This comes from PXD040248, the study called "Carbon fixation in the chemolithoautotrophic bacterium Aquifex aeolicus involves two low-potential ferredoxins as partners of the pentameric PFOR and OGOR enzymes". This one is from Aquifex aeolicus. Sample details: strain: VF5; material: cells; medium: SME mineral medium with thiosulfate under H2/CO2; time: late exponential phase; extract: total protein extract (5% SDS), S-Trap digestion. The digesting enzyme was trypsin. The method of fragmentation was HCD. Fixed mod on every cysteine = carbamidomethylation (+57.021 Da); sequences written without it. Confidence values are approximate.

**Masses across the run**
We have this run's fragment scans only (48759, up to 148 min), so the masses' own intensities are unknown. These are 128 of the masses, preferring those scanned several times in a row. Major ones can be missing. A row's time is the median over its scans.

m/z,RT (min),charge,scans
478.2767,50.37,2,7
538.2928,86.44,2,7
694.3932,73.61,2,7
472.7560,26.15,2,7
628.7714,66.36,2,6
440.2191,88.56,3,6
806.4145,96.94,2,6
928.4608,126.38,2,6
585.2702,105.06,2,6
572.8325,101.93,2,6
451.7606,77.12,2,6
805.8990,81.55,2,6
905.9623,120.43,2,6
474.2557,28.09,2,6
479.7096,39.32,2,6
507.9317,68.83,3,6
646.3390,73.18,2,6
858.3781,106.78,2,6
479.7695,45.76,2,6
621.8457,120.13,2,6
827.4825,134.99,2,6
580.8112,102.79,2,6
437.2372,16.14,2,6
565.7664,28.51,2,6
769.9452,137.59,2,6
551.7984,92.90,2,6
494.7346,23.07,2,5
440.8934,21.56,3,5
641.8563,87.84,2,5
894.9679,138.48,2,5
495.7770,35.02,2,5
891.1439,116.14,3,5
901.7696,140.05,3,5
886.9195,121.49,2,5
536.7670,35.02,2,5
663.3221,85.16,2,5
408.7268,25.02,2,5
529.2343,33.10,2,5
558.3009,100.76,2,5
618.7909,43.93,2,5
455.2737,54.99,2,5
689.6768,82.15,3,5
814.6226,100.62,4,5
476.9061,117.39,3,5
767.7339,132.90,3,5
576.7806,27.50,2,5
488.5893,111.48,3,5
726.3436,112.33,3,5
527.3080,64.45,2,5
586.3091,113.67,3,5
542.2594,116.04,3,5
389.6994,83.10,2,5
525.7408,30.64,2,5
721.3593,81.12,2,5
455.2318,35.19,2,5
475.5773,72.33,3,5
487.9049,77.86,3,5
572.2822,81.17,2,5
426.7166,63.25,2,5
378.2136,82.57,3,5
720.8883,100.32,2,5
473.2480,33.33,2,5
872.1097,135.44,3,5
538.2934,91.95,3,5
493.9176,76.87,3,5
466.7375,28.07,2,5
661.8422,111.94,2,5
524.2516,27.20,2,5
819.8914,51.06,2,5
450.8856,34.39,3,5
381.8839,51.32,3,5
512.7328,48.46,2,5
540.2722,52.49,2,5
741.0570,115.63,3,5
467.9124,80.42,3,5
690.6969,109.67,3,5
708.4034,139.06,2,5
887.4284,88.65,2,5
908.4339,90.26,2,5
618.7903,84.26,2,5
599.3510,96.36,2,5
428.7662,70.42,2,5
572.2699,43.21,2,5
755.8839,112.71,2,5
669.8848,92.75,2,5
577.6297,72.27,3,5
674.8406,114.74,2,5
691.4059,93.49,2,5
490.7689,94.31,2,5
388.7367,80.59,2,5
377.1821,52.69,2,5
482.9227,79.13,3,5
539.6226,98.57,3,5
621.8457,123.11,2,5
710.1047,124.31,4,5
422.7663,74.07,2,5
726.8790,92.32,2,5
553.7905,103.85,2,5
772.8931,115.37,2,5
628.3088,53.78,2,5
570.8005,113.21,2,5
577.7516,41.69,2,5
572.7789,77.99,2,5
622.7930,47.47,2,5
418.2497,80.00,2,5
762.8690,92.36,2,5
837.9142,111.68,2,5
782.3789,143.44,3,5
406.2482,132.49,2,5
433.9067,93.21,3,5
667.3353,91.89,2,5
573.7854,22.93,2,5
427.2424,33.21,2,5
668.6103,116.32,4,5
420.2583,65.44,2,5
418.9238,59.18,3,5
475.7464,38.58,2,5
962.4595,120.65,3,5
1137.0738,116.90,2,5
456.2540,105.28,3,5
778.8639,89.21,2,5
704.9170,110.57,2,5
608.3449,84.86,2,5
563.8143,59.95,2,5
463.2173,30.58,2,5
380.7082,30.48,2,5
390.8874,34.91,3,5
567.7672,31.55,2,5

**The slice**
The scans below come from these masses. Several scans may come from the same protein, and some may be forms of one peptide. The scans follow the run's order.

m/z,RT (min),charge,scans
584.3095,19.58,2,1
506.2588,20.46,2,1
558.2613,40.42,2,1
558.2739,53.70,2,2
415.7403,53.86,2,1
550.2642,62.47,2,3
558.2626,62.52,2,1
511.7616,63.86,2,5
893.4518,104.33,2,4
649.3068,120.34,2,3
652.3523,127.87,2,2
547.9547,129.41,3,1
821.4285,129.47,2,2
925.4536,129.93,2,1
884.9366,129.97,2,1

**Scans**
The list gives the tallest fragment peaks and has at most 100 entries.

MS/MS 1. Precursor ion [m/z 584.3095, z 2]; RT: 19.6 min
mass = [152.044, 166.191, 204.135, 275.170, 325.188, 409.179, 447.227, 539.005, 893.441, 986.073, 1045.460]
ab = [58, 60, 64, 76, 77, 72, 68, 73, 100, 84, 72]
Peptide candidates:
1. RLHIEEDAGK, probability 0.90
Source protein: Aspartyl/glutamyl-tRNA(Asn/Gln) amidotransferase subunit B (gatB, O66766)
Fragment matches:
y2: 204.135
y3: 275.170
b5(2+): 325.188
b7(2+): 447.227
b7: 893.441

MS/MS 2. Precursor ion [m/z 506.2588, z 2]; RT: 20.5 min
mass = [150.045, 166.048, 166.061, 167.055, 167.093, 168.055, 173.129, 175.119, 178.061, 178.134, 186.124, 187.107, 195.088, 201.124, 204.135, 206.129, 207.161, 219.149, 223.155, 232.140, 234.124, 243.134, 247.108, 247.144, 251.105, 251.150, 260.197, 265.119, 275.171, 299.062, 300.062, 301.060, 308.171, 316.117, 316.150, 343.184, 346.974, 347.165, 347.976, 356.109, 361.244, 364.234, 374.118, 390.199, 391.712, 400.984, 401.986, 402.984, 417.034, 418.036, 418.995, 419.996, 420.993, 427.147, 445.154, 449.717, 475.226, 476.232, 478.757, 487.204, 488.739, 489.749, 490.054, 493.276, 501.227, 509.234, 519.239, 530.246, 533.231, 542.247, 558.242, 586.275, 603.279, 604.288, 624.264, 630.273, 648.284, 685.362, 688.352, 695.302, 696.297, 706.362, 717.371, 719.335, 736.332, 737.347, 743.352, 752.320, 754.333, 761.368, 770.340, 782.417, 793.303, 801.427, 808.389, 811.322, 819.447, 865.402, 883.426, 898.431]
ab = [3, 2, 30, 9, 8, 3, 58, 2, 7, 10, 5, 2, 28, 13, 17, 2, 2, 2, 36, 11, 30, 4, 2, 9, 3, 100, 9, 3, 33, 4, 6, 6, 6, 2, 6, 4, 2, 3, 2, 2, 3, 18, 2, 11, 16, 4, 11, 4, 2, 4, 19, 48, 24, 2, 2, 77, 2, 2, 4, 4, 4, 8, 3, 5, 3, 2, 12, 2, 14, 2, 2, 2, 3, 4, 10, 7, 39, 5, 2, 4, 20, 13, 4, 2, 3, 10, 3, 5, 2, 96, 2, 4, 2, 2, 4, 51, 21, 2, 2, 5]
Compared with scan 1, this peptide measures about 156.10 Da lighter. Recurring here: that scan's y2 and y3. Shifted by that mass, divided by the ion's charge: that scan's b5(2+) to 247.144 (b4(2+) here), b7 to 737.347 (b6 here).
Peptide candidates:
1. LHIEEDAGK, probability 0.99
Source protein: Aspartyl/glutamyl-tRNA(Asn/Gln) amidotransferase subunit B (gatB, O66766)
Fragment matches:
y2-18: 186.124
y2-17: 187.107
y2: 204.135
a2: 223.155
int. IE: 243.134
b4(2+): 247.144
b2: 251.150
y3: 275.171
int. EED-18: 356.109
b3: 364.234
int. EED: 374.118
y4: 390.199
int. EEDA: 445.154
y8(2+): 449.717
int. IEED: 487.204
b4: 493.276
y5-18: 501.227
int. HIEE: 509.234
y5: 519.239
y6-18: 630.273
y6: 648.284
b6-18: 719.335
b6: 737.347
y7-18: 743.352
y7: 761.368
b7: 808.389
b8: 865.402
y8: 898.431

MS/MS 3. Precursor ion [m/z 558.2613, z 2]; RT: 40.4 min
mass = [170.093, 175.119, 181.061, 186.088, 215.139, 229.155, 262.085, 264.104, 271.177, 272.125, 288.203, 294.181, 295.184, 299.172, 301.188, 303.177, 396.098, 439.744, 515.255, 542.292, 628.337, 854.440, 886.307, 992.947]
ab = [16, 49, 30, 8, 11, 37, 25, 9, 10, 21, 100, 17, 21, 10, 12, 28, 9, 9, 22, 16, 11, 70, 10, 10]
Peptide candidates:
1. NM(+15.99)PELPDQR, probability 0.99
Source protein: Aspartyl/glutamyl-tRNA(Asn/Gln) amidotransferase subunit B (gatB, O66766)
Fragment matches:
y1: 175.119
b2: 262.085
y2: 303.177
y4: 515.255
y5: 628.337
y7: 854.440

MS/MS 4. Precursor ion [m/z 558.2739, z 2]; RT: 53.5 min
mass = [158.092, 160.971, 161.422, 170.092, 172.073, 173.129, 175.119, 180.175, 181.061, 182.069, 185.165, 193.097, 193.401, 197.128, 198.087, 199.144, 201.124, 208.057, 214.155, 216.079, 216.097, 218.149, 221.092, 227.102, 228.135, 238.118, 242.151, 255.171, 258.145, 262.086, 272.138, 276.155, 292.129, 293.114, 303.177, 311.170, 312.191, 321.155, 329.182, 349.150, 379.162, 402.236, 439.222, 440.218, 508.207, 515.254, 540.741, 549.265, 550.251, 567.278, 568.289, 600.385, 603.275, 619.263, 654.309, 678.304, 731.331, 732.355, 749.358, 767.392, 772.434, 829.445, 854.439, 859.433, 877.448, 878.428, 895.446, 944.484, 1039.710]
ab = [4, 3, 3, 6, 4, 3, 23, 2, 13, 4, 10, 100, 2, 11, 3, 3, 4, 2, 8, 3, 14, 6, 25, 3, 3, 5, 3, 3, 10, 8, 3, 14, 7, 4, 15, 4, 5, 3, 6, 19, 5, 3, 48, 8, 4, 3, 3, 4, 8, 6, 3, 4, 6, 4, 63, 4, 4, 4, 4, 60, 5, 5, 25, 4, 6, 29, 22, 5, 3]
Peptide candidates:
1. GYQISQYEK, probability 0.99
Source protein: Aspartyl/glutamyl-tRNA(Asn/Gln) amidotransferase subunit B (gatB, O66766)
Fragment matches:
int. IS-28: 173.129
a2: 193.097
int. SQ-18: 198.087
int. IS: 201.124
int. QI-28: 214.155
int. SQ: 216.097
b2: 221.092
int. QI: 242.151
y2-18: 258.145
y2: 276.155
int. YQ: 292.129
int. YE: 293.114
int. QIS-18: 311.170
a3: 321.155
int. QIS: 329.182
b3: 349.150
int. SQY: 379.162
y3: 439.222
b5: 549.265
y4-17: 550.251
y4: 567.278
y5: 654.309
y6: 767.392
y7-18: 877.448
y7-17: 878.428
y7: 895.446

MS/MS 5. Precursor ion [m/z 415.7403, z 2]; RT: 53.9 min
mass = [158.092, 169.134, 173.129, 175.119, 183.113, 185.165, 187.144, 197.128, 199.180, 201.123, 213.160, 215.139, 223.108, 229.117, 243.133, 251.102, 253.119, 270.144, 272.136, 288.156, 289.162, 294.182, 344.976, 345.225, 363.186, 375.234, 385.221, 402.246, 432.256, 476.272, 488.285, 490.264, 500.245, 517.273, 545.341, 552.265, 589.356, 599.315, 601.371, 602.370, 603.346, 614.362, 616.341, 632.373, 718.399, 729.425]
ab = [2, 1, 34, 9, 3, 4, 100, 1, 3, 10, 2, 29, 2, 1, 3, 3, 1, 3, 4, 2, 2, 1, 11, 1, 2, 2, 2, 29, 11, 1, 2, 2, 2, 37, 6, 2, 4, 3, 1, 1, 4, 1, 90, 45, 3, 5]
Peptide candidates:
1. TLVDLNR, probability 0.99
Source protein: Aspartyl/glutamyl-tRNA(Asn/Gln) amidotransferase subunit B (gatB, O66766)
Fragment matches:
y1-17: 158.092
y1: 175.119
int. LV-28: 185.165
a2: 187.144
b2-18: 197.128
int. DL-28: 201.123
int. LV: 213.160
b2: 215.139
int. DL: 229.117
y2-17: 272.136
y2: 289.162
y3-17: 385.221
y3: 402.246
y4-17: 500.245
y4: 517.273
y5-17: 599.315
y5: 616.341
y6: 729.425

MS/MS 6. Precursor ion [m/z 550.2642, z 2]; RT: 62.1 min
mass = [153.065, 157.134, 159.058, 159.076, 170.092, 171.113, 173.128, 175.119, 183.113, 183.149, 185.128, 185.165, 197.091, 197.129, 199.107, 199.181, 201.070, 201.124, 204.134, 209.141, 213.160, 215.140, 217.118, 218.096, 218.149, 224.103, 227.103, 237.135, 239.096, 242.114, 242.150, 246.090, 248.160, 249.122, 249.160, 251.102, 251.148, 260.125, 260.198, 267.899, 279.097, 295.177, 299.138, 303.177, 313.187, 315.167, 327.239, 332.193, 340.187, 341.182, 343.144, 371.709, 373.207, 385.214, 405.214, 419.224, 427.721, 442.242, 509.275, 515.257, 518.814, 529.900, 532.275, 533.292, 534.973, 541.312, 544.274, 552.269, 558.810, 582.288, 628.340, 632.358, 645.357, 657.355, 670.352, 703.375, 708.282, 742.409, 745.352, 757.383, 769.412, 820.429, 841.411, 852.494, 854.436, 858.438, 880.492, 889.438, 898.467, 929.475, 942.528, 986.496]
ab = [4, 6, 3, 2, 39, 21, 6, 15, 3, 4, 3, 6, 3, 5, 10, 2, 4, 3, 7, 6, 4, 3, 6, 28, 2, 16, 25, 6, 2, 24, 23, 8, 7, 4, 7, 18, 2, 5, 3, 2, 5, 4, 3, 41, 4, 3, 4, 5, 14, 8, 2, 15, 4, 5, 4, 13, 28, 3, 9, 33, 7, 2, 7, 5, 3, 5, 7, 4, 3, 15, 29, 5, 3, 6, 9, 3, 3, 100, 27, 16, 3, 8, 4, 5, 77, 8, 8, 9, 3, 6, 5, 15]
Compared with scan 3, the neutral mass is about 15.99 Da lighter. Recurring here: that scan's y1, y2, y4, y5 and y7. Moved by the same mass: scan 3's b2 to 246.090.
Peptide candidates:
1. NMPELPDQR, probability 0.99
Source protein: Aspartyl/glutamyl-tRNA(Asn/Gln) amidotransferase subunit B (gatB, O66766)
Fragment matches:
y1: 175.119
a2: 218.096
b2: 246.090
y2: 303.177
int. PEL: 340.187
b3: 343.144
y7(2+): 427.721
y4: 515.257
int. PELPD: 552.269
y5: 628.340
y6: 757.383
y7: 854.436
Likely interfering peptide: GTTVPIEVER/2 at m/z 550.80, with b2 159.076, b3 260.125, y4 532.275, y5 645.357, y6 742.409, y8 942.528

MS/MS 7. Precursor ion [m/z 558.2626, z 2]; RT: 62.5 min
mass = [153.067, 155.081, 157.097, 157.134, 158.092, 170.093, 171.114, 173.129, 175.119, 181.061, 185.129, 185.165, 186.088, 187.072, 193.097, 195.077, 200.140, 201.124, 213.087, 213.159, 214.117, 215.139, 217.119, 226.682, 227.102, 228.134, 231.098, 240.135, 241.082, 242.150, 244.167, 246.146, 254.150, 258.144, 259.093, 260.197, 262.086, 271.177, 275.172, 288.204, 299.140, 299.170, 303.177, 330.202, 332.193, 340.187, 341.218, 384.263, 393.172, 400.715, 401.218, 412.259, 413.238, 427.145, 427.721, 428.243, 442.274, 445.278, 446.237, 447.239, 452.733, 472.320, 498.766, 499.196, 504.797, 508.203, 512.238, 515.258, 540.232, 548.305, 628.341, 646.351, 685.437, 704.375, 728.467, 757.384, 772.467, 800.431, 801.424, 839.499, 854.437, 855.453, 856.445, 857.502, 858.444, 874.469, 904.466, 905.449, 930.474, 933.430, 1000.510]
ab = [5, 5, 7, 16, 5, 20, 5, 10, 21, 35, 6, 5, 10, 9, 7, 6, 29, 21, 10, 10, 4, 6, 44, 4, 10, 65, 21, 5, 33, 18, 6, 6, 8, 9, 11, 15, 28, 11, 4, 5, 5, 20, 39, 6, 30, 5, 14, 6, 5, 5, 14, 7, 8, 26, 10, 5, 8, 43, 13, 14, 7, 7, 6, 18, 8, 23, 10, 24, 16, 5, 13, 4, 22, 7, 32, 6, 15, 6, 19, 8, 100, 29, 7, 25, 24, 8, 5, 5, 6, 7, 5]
Same precursor as scan 3, but 22 min later. Shared peaks include scan 3's b2, y1, y2, y4, y5 and y7.
Peptide candidates:
1. NM(+15.99)PELPDQR, probability 0.99
Source protein: Aspartyl/glutamyl-tRNA(Asn/Gln) amidotransferase subunit B (gatB, O66766)
Fragment matches:
y1-17: 158.092
y1: 175.119
b2: 262.086
y2: 303.177
y7(2+): 427.721
y4: 515.258
y5: 628.341
y6: 757.384
y7: 854.437

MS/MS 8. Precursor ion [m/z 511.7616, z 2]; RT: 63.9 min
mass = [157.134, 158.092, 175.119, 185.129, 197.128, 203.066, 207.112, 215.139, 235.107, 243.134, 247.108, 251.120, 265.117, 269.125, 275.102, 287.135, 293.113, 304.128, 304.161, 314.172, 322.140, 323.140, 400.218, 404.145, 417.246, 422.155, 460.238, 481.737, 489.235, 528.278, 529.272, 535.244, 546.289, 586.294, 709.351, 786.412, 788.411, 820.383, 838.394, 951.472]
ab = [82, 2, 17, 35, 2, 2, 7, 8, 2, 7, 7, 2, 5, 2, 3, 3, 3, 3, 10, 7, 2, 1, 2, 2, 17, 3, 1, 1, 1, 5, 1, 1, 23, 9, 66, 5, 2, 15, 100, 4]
Peptide candidates:
1. ALEYEIER, probability 0.99
Source protein: Aspartyl/glutamyl-tRNA(Asn/Gln) amidotransferase subunit B (gatB, O66766)
Fragment matches:
a2: 157.134
y1-17: 158.092
y1: 175.119
b2: 185.129
int. LE-28: 215.139
int. LE: 243.134
int. EY-28: 265.117
int. EY-18: 275.102
y2-17: 287.135
int. EY: 293.113
y2: 304.161
b3: 314.172
y3-17: 400.218
int. EYE-18: 404.145
y3: 417.246
int. EYE: 422.155
y4-18: 528.278
int. LEYE: 535.244
y4: 546.289
y5: 709.351
y6-18: 820.383
y6: 838.394
y7: 951.472

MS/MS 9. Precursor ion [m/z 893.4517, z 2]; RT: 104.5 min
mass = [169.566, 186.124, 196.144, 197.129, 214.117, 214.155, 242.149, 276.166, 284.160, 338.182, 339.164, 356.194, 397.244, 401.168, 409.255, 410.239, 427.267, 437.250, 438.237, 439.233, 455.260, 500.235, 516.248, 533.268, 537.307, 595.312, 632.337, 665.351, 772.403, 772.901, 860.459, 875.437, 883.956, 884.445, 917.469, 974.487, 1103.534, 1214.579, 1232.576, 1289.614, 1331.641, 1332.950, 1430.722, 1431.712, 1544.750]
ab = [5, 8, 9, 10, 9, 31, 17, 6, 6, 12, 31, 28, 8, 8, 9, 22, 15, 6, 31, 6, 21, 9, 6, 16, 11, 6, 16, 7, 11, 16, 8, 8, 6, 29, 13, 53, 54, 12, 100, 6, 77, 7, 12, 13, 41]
Peptide candidates:
1. QINVVEEGGEVVQETR, probability 0.99
Source protein: Aspartyl/glutamyl-tRNA(Asn/Gln) amidotransferase subunit B (gatB, O66766)
Fragment matches:
int. NV-28: 186.124
int. NV: 214.117
a2: 214.155
b2: 242.149
y2: 276.166
b3-18: 338.182
b3-17: 339.164
b3: 356.194
a4: 427.267
b4-18: 437.250
b4-17: 438.237
b4: 455.260
y4-17: 516.248
y4: 533.268
b5-17: 537.307
y5: 632.337
b6-18: 665.351
y7: 860.459
parent-18(2+): 884.445
y8: 917.469
y9: 974.487
y10: 1103.534
y11-18: 1214.579
y11: 1232.576
y12: 1331.641
y13: 1430.722
y14: 1544.750

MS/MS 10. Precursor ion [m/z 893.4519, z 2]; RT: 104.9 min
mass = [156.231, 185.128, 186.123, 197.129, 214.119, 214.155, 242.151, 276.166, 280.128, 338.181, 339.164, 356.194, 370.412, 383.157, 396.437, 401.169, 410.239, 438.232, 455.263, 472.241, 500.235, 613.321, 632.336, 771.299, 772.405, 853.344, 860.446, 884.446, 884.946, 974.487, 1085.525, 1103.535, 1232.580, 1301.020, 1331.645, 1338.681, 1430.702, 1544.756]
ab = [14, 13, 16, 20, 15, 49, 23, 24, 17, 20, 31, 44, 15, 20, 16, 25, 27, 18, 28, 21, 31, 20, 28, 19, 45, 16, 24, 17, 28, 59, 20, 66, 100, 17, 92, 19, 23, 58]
Same precursor as scan 9 and at about the same time. The peaks in common include that scan's y5, y7, y9, y10, y11, y12, y13 and y14.
Peptide candidates:
1. QINVVEEGGEVVQETR, probability 0.99
Source protein: Aspartyl/glutamyl-tRNA(Asn/Gln) amidotransferase subunit B (gatB, O66766)
Fragment matches:
int. NV-28: 186.123
int. NV: 214.119
a2: 214.155
b2: 242.151
y2: 276.166
b3-18: 338.181
b3-17: 339.164
b3: 356.194
b4-17: 438.232
b4: 455.263
y5: 632.336
y7: 860.446
parent-18(2+): 884.446
parent-17(2+): 884.946
y9: 974.487
y10-18: 1085.525
y10: 1103.535
y11: 1232.580
y12: 1331.645
y13: 1430.702
y14: 1544.756

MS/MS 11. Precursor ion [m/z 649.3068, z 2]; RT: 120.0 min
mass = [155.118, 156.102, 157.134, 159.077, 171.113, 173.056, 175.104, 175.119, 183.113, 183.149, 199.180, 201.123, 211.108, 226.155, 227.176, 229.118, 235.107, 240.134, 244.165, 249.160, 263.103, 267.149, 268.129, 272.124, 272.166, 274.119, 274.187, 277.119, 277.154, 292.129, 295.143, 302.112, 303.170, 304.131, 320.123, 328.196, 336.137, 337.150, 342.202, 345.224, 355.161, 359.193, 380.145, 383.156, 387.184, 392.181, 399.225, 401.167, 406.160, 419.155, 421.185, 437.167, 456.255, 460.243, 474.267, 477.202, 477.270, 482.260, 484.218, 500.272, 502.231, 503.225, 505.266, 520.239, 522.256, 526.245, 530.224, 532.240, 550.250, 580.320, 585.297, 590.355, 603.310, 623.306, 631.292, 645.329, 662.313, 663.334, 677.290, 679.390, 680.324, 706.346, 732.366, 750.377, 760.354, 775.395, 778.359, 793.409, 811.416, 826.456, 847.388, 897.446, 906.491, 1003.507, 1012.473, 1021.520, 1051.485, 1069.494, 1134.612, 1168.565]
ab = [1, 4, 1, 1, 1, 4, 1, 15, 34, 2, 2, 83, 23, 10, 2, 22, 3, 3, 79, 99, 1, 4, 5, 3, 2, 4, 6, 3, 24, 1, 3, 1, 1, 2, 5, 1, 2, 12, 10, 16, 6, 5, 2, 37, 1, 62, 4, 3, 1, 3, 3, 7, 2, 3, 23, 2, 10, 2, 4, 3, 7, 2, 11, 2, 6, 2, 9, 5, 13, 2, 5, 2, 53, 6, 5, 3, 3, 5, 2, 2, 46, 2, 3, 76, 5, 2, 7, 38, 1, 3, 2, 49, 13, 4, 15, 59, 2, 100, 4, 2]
Peptide candidates:
1. EVGDFFEEAVR, probability 0.99
Source protein: Aspartyl/glutamyl-tRNA(Asn/Gln) amidotransferase subunit B (gatB, O66766)
Fragment matches:
int. AV: 171.113
int. GD: 173.056
y1: 175.119
a2: 201.123
b2-18: 211.108
b2: 229.118
int. DF-28: 235.107
int. DF: 263.103
int. FF-28: 267.149
b3-18: 268.129
int. VGD: 272.124
y2: 274.187
int. FE: 277.119
int. FF: 295.143
int. GDF: 320.123
y3-17: 328.196
y3: 345.224
b4-18: 383.156
b4: 401.167
int. FEE: 406.160
y4-18: 456.255
y4: 474.267
y9-18(2+): 526.245
b5-18: 530.224
y5-18: 585.297
y5: 603.310
b6-18: 677.290
y6-18: 732.366
y6: 750.377
y7: 897.446
y8: 1012.473
y9-18: 1051.485
y9: 1069.494
y10: 1168.565
Likely interfering peptide: YIDILGTYDPK/2 at m/z 649.34, with y2 244.165, b2 277.154, y3 359.193, b3 392.181, b4 505.266, y4 522.256, y5 623.306, y6 680.324, y7 793.409, y8 906.491, y9 1021.520

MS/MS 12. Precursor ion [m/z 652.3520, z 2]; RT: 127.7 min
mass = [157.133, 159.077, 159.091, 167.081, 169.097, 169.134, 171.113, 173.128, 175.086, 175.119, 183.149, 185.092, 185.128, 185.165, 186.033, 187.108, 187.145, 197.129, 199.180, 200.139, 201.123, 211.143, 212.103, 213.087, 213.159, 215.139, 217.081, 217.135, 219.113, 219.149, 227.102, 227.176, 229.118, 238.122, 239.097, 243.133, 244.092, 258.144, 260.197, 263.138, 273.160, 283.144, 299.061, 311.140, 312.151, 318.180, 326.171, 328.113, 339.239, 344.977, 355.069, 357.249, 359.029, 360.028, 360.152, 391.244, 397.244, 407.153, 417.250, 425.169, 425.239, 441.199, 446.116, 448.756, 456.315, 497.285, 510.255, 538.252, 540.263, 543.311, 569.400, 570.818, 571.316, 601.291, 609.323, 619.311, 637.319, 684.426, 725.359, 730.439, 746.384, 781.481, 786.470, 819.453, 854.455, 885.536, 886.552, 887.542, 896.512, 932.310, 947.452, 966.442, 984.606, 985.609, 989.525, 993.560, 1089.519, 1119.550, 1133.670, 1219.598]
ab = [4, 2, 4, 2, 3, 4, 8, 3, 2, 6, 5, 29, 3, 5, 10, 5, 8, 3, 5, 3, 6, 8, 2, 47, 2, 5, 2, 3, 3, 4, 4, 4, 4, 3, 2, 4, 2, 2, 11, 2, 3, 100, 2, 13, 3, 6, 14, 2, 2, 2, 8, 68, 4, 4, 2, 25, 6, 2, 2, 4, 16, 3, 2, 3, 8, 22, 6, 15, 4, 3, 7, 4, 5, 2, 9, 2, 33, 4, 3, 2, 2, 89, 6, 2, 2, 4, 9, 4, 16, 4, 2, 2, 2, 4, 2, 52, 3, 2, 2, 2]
Peptide candidates:
1. YFPDPDLVPLK, probability 0.99
Source protein: Aspartyl/glutamyl-tRNA(Asn/Gln) amidotransferase subunit B (gatB, O66766)
Fragment matches:
int. VP-28: 169.134
int. PL-28: 183.149
int. PD-28: 185.092
int. LV-28: 185.165
int. VP: 197.129
int. DL-28: 201.123
int. PL: 211.143
int. PD: 213.087
int. LV: 213.159
int. DL: 229.118
y2: 260.197
a2: 283.144
b2: 311.140
int. PDL: 326.171
int. DPD: 328.113
y3-18: 339.239
y3: 357.249
y7(2+): 391.244
int. PDPD: 425.169
int. PDLV: 425.239
int. DPDL: 441.199
y8(2+): 448.756
y4: 456.315
y9(2+): 497.285
int. PDPDL: 538.252
y5: 569.400
y10(2+): 570.818
y10(2+) iso1: 571.316
int. PDPDLV: 637.319
y6: 684.426
y7: 781.481
y8: 896.512
b8: 947.452
y9: 993.560
Likely interfering peptide: VAFVVGNEILIK/2 at m/z 651.39, with b2 171.113, b3 318.180, b4 417.250, y7 786.470, y8 885.536, y9 984.606

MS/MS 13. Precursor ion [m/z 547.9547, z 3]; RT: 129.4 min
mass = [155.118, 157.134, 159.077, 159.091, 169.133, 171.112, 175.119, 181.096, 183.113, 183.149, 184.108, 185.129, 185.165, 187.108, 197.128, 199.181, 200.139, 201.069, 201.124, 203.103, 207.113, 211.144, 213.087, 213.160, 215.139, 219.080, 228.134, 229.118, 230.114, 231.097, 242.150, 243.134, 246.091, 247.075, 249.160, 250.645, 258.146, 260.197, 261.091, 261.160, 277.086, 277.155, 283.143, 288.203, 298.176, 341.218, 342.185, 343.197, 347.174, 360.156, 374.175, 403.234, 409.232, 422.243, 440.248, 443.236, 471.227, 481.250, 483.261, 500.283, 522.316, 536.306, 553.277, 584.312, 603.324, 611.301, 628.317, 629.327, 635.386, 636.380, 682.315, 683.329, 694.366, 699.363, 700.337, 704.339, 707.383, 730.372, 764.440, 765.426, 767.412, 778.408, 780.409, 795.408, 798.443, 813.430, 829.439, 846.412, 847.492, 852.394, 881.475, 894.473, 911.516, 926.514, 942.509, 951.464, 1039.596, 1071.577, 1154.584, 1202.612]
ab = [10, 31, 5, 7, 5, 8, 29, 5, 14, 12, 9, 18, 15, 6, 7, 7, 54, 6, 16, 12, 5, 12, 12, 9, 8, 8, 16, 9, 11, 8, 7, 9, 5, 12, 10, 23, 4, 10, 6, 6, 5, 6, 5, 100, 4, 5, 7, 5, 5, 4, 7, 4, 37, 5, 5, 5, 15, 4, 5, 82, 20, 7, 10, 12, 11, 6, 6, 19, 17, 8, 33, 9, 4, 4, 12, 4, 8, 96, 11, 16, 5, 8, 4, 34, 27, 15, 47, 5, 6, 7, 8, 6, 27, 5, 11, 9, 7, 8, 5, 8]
Peptide candidates:
1. AGTPLMEIVTEPDIR, probability 0.99
Source protein: Aspartyl/glutamyl-tRNA(Asn/Gln) amidotransferase subunit B (gatB, O66766)
Fragment matches:
int. GT: 159.077
y1: 175.119
int. VT-18: 183.113
int. PL-28: 183.149
int. IV-28: 185.165
int. VT: 201.124
int. TE-28: 203.103
int. PL: 211.144
int. PD: 213.087
int. IV: 213.160
int. EI-28: 215.139
int. DI: 229.118
b3: 230.114
int. TE: 231.097
int. EI: 243.134
y4(2+): 250.645
int. ME: 261.091
y2: 288.203
int. PLM: 342.185
int. LME: 374.175
y3: 403.234
b5-18: 422.243
b5: 440.248
int. TPLM: 443.236
int. PLME: 471.227
y4-17: 483.261
y4: 500.283
b6-18: 553.277
int. PLMEI: 584.312
y5: 629.327
b7-18: 682.315
b7: 700.337
y6: 730.372
b8-18: 795.408
b8: 813.430
y7: 829.439
b9-18: 894.473
y9: 1071.577
y10: 1202.612

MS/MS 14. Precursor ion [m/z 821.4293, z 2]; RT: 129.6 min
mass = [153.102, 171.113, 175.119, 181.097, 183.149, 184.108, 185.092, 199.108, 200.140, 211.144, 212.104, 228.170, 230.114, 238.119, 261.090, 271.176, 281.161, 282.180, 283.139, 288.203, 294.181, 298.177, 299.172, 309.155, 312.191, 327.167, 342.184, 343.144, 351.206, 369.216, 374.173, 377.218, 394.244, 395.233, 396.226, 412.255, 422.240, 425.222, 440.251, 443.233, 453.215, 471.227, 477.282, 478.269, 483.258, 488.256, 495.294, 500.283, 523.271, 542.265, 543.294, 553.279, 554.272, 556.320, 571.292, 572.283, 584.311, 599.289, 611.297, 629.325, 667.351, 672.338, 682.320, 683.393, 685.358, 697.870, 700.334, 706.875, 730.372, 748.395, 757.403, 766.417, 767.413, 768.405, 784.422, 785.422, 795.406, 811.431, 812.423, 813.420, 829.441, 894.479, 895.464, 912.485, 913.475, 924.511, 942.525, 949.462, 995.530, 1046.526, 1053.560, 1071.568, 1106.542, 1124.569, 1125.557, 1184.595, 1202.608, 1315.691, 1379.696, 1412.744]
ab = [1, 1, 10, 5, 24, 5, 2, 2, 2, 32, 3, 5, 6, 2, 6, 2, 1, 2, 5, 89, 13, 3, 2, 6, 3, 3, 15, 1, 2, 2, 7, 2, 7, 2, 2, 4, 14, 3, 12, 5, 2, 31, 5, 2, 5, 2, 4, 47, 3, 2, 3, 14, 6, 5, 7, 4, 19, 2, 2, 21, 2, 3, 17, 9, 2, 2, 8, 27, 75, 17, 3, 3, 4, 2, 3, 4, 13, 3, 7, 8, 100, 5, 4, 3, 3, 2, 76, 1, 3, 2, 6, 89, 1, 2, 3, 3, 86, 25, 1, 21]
The same neutral mass as scan 13, in a different charge state and at about the same time. Shared peaks include scan 13's y1, y2, y4, y5, y6, y7, y9 and y10.
Peptide candidates:
1. AGTPLMEIVTEPDIR, probability 0.99
Source protein: Aspartyl/glutamyl-tRNA(Asn/Gln) amidotransferase subunit B (gatB, O66766)
Fragment matches:
int. TP-28: 171.113
y1: 175.119
int. TP-18: 181.097
int. PL-28: 183.149
int. TP: 199.108
int. PL: 211.144
b3-18: 212.104
b3: 230.114
int. ME: 261.090
y2-17: 271.176
y2: 288.203
int. TPL-18: 294.181
a4: 299.172
b4-18: 309.155
int. TPL: 312.191
b4: 327.167
int. PLM: 342.184
int. GTPL: 369.216
int. LME: 374.173
a5: 412.255
b5-18: 422.240
b5: 440.251
int. TPLM: 443.233
int. PLME: 471.227
y4-17: 483.258
y4: 500.283
a6: 543.294
b6-18: 553.279
b6: 571.292
int. PLMEI: 584.311
y5: 629.325
a7: 672.338
b7-18: 682.320
y12-18(2+): 697.870
b7: 700.334
y12(2+): 706.875
y6: 730.372
y13-18(2+): 748.395
y13(2+): 757.403
a8: 785.422
b8-18: 795.406
y7-18: 811.431
parent-18(2+): 812.423
b8: 813.420
y7: 829.441
b9-18: 894.479
b9: 912.485
y8-18: 924.511
y8: 942.525
b10-18: 995.530
y9-18: 1053.560
y9: 1071.568
b11-18: 1124.569
y10-18: 1184.595
y10: 1202.608
y11: 1315.691
y12: 1412.744

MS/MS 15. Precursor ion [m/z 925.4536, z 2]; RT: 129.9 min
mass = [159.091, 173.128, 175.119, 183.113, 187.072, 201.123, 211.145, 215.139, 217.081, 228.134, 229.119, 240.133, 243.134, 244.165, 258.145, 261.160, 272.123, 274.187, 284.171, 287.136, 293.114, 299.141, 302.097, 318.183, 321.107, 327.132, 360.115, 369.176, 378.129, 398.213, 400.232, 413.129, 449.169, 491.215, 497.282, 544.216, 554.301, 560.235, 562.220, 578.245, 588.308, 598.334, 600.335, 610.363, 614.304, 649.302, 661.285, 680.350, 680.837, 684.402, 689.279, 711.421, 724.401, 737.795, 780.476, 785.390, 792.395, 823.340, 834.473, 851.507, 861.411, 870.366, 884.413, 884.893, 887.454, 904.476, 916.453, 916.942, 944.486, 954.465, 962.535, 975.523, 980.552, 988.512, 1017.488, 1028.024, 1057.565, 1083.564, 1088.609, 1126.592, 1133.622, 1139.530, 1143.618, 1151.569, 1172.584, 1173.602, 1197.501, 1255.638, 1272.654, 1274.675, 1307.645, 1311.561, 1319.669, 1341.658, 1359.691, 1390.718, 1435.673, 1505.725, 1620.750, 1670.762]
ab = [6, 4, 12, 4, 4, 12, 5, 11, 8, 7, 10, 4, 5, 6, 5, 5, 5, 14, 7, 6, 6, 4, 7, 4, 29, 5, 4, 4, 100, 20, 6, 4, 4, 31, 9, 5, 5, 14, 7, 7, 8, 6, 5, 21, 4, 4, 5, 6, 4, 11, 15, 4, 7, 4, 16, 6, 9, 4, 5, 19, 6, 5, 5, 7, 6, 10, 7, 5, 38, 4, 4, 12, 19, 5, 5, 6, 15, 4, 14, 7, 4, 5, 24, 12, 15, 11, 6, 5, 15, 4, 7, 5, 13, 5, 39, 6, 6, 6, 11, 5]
Peptide candidates:
1. (+27.99)-EYGLSEYEAGILVNHK, probability 0.90
Source protein: Aspartyl/glutamyl-tRNA(Asn/Gln) amidotransferase subunit B (gatB, O66766)
Fragment matches:
int. LS-28: 173.128
int. LS-18: 183.113
int. LS: 201.123
int. SE: 217.081
int. GLS-18: 240.133
int. GLS: 258.145
y2: 284.171
a2: 293.114
b2: 321.107
b3-18: 360.115
b3: 378.129
y3: 398.213
b4: 491.215
y4: 497.282
b5-18: 560.235
b5: 578.245
y5: 610.363
y12(2+): 680.350
b6-18: 689.279
y7: 780.476
y8-17: 834.473
y8: 851.507
parent-18(2+): 916.453
parent-17(2+): 916.942
y9-18: 962.535
y9: 980.552
y10-17: 1126.592
y10: 1143.618
y11-17: 1255.638
y11: 1272.654
y12: 1359.691

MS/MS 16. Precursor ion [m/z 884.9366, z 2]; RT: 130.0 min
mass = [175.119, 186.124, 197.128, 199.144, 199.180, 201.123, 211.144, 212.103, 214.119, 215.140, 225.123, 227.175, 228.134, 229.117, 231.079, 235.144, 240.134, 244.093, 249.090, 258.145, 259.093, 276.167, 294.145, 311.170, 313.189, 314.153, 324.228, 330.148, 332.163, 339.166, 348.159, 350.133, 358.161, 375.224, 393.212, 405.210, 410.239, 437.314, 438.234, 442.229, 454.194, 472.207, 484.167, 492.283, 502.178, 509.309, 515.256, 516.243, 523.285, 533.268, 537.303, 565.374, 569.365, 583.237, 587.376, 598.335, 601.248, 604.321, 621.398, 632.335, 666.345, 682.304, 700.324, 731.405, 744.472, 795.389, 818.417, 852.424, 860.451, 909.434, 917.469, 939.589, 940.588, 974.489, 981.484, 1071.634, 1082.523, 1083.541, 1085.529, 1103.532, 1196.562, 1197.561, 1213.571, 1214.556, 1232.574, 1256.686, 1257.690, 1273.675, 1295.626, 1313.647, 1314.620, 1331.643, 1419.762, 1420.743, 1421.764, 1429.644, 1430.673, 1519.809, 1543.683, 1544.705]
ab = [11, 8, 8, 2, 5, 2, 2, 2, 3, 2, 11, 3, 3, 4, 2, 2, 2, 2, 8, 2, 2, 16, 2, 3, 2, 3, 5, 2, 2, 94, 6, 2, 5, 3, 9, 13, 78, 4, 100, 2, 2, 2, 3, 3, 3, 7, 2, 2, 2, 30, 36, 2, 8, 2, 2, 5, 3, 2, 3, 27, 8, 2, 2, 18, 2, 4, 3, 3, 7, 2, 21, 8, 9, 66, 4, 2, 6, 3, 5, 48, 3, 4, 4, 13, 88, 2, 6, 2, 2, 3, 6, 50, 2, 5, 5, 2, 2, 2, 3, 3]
Compared with scan 9, this peptide measures about 17.03 Da lighter. Shared peaks include scan 9's y4, y5, y7, y8, y9, y10, y11 and y12. Moved by the same mass: that scan's b2 to 225.123, b3 to 339.166, b4 to 438.234.
Peptide candidates:
1. (-17.03)-QINVVEEGGEVVQETR, probability 0.99
Source protein: Aspartyl/glutamyl-tRNA(Asn/Gln) amidotransferase subunit B (gatB, O66766)
Fragment matches:
y1: 175.119
int. NV-28: 186.124
a2: 197.128
int. VV: 199.144
int. VE-28: 201.123
int. NV: 214.119
b2: 225.123
int. IN: 228.134
int. VE: 229.117
int. EGG: 244.093
int. EE: 259.093
y2: 276.167
a3: 311.170
int. NVV: 313.189
b3: 339.166
int. VEE: 358.161
y3: 405.210
a4: 410.239
b4: 438.234
int. NVVE: 442.229
a5: 509.309
y4-18: 515.256
y4-17: 516.243
y4: 533.268
b5: 537.303
y5: 632.335
b6: 666.345
y6: 731.405
b7: 795.389
y7: 860.451
b9: 909.434
y8: 917.469
y9: 974.489
y10-18: 1085.529
y10: 1103.532
y11-18: 1214.556
y11: 1232.574
y12-17: 1314.620
y12: 1331.643
Likely interfering peptide: LINDTMTYVDQLGMR/2 at m/z 885.43, with b2 227.175, y5 604.321, y7 818.417, y8 981.484, y9 1082.523, y10 1213.571, y12 1429.644, y13 1543.683

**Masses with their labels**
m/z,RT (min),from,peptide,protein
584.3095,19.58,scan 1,RLHIEEDAGK,gatB
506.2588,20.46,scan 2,LHIEEDAGK,gatB
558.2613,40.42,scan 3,NM(+15.99)PELPDQR,gatB
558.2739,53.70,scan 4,GYQISQYEK,gatB
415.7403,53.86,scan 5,TLVDLNR,gatB
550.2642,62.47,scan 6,NMPELPDQR,gatB
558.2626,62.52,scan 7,NM(+15.99)PELPDQR,gatB
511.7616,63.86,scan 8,ALEYEIER,gatB
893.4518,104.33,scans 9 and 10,QINVVEEGGEVVQETR,gatB
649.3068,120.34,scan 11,EVGDFFEEAVR,gatB
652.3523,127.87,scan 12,YFPDPDLVPLK,gatB
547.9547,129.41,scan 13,AGTPLMEIVTEPDIR,gatB
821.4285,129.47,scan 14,AGTPLMEIVTEPDIR,gatB
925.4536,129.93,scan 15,(+27.99)-EYGLSEYEAGILVNHK,gatB
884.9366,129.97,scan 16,(-17.03)-QINVVEEGGEVVQETR,gatB

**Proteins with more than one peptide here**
- Scans 1, 2, 3, 4, 5, 6, 7, 8, 9, 10, 11, 12, 13, 14, 15 and 16: 11 peptides of Aspartyl/glutamyl-tRNA(Asn/Gln) amidotransferase subunit B (gatB, O66766). These scans cover residues 91-99, 123-132, 140-161, 226-249, 272-282, 294-302 and 309-335 of its 478 residues.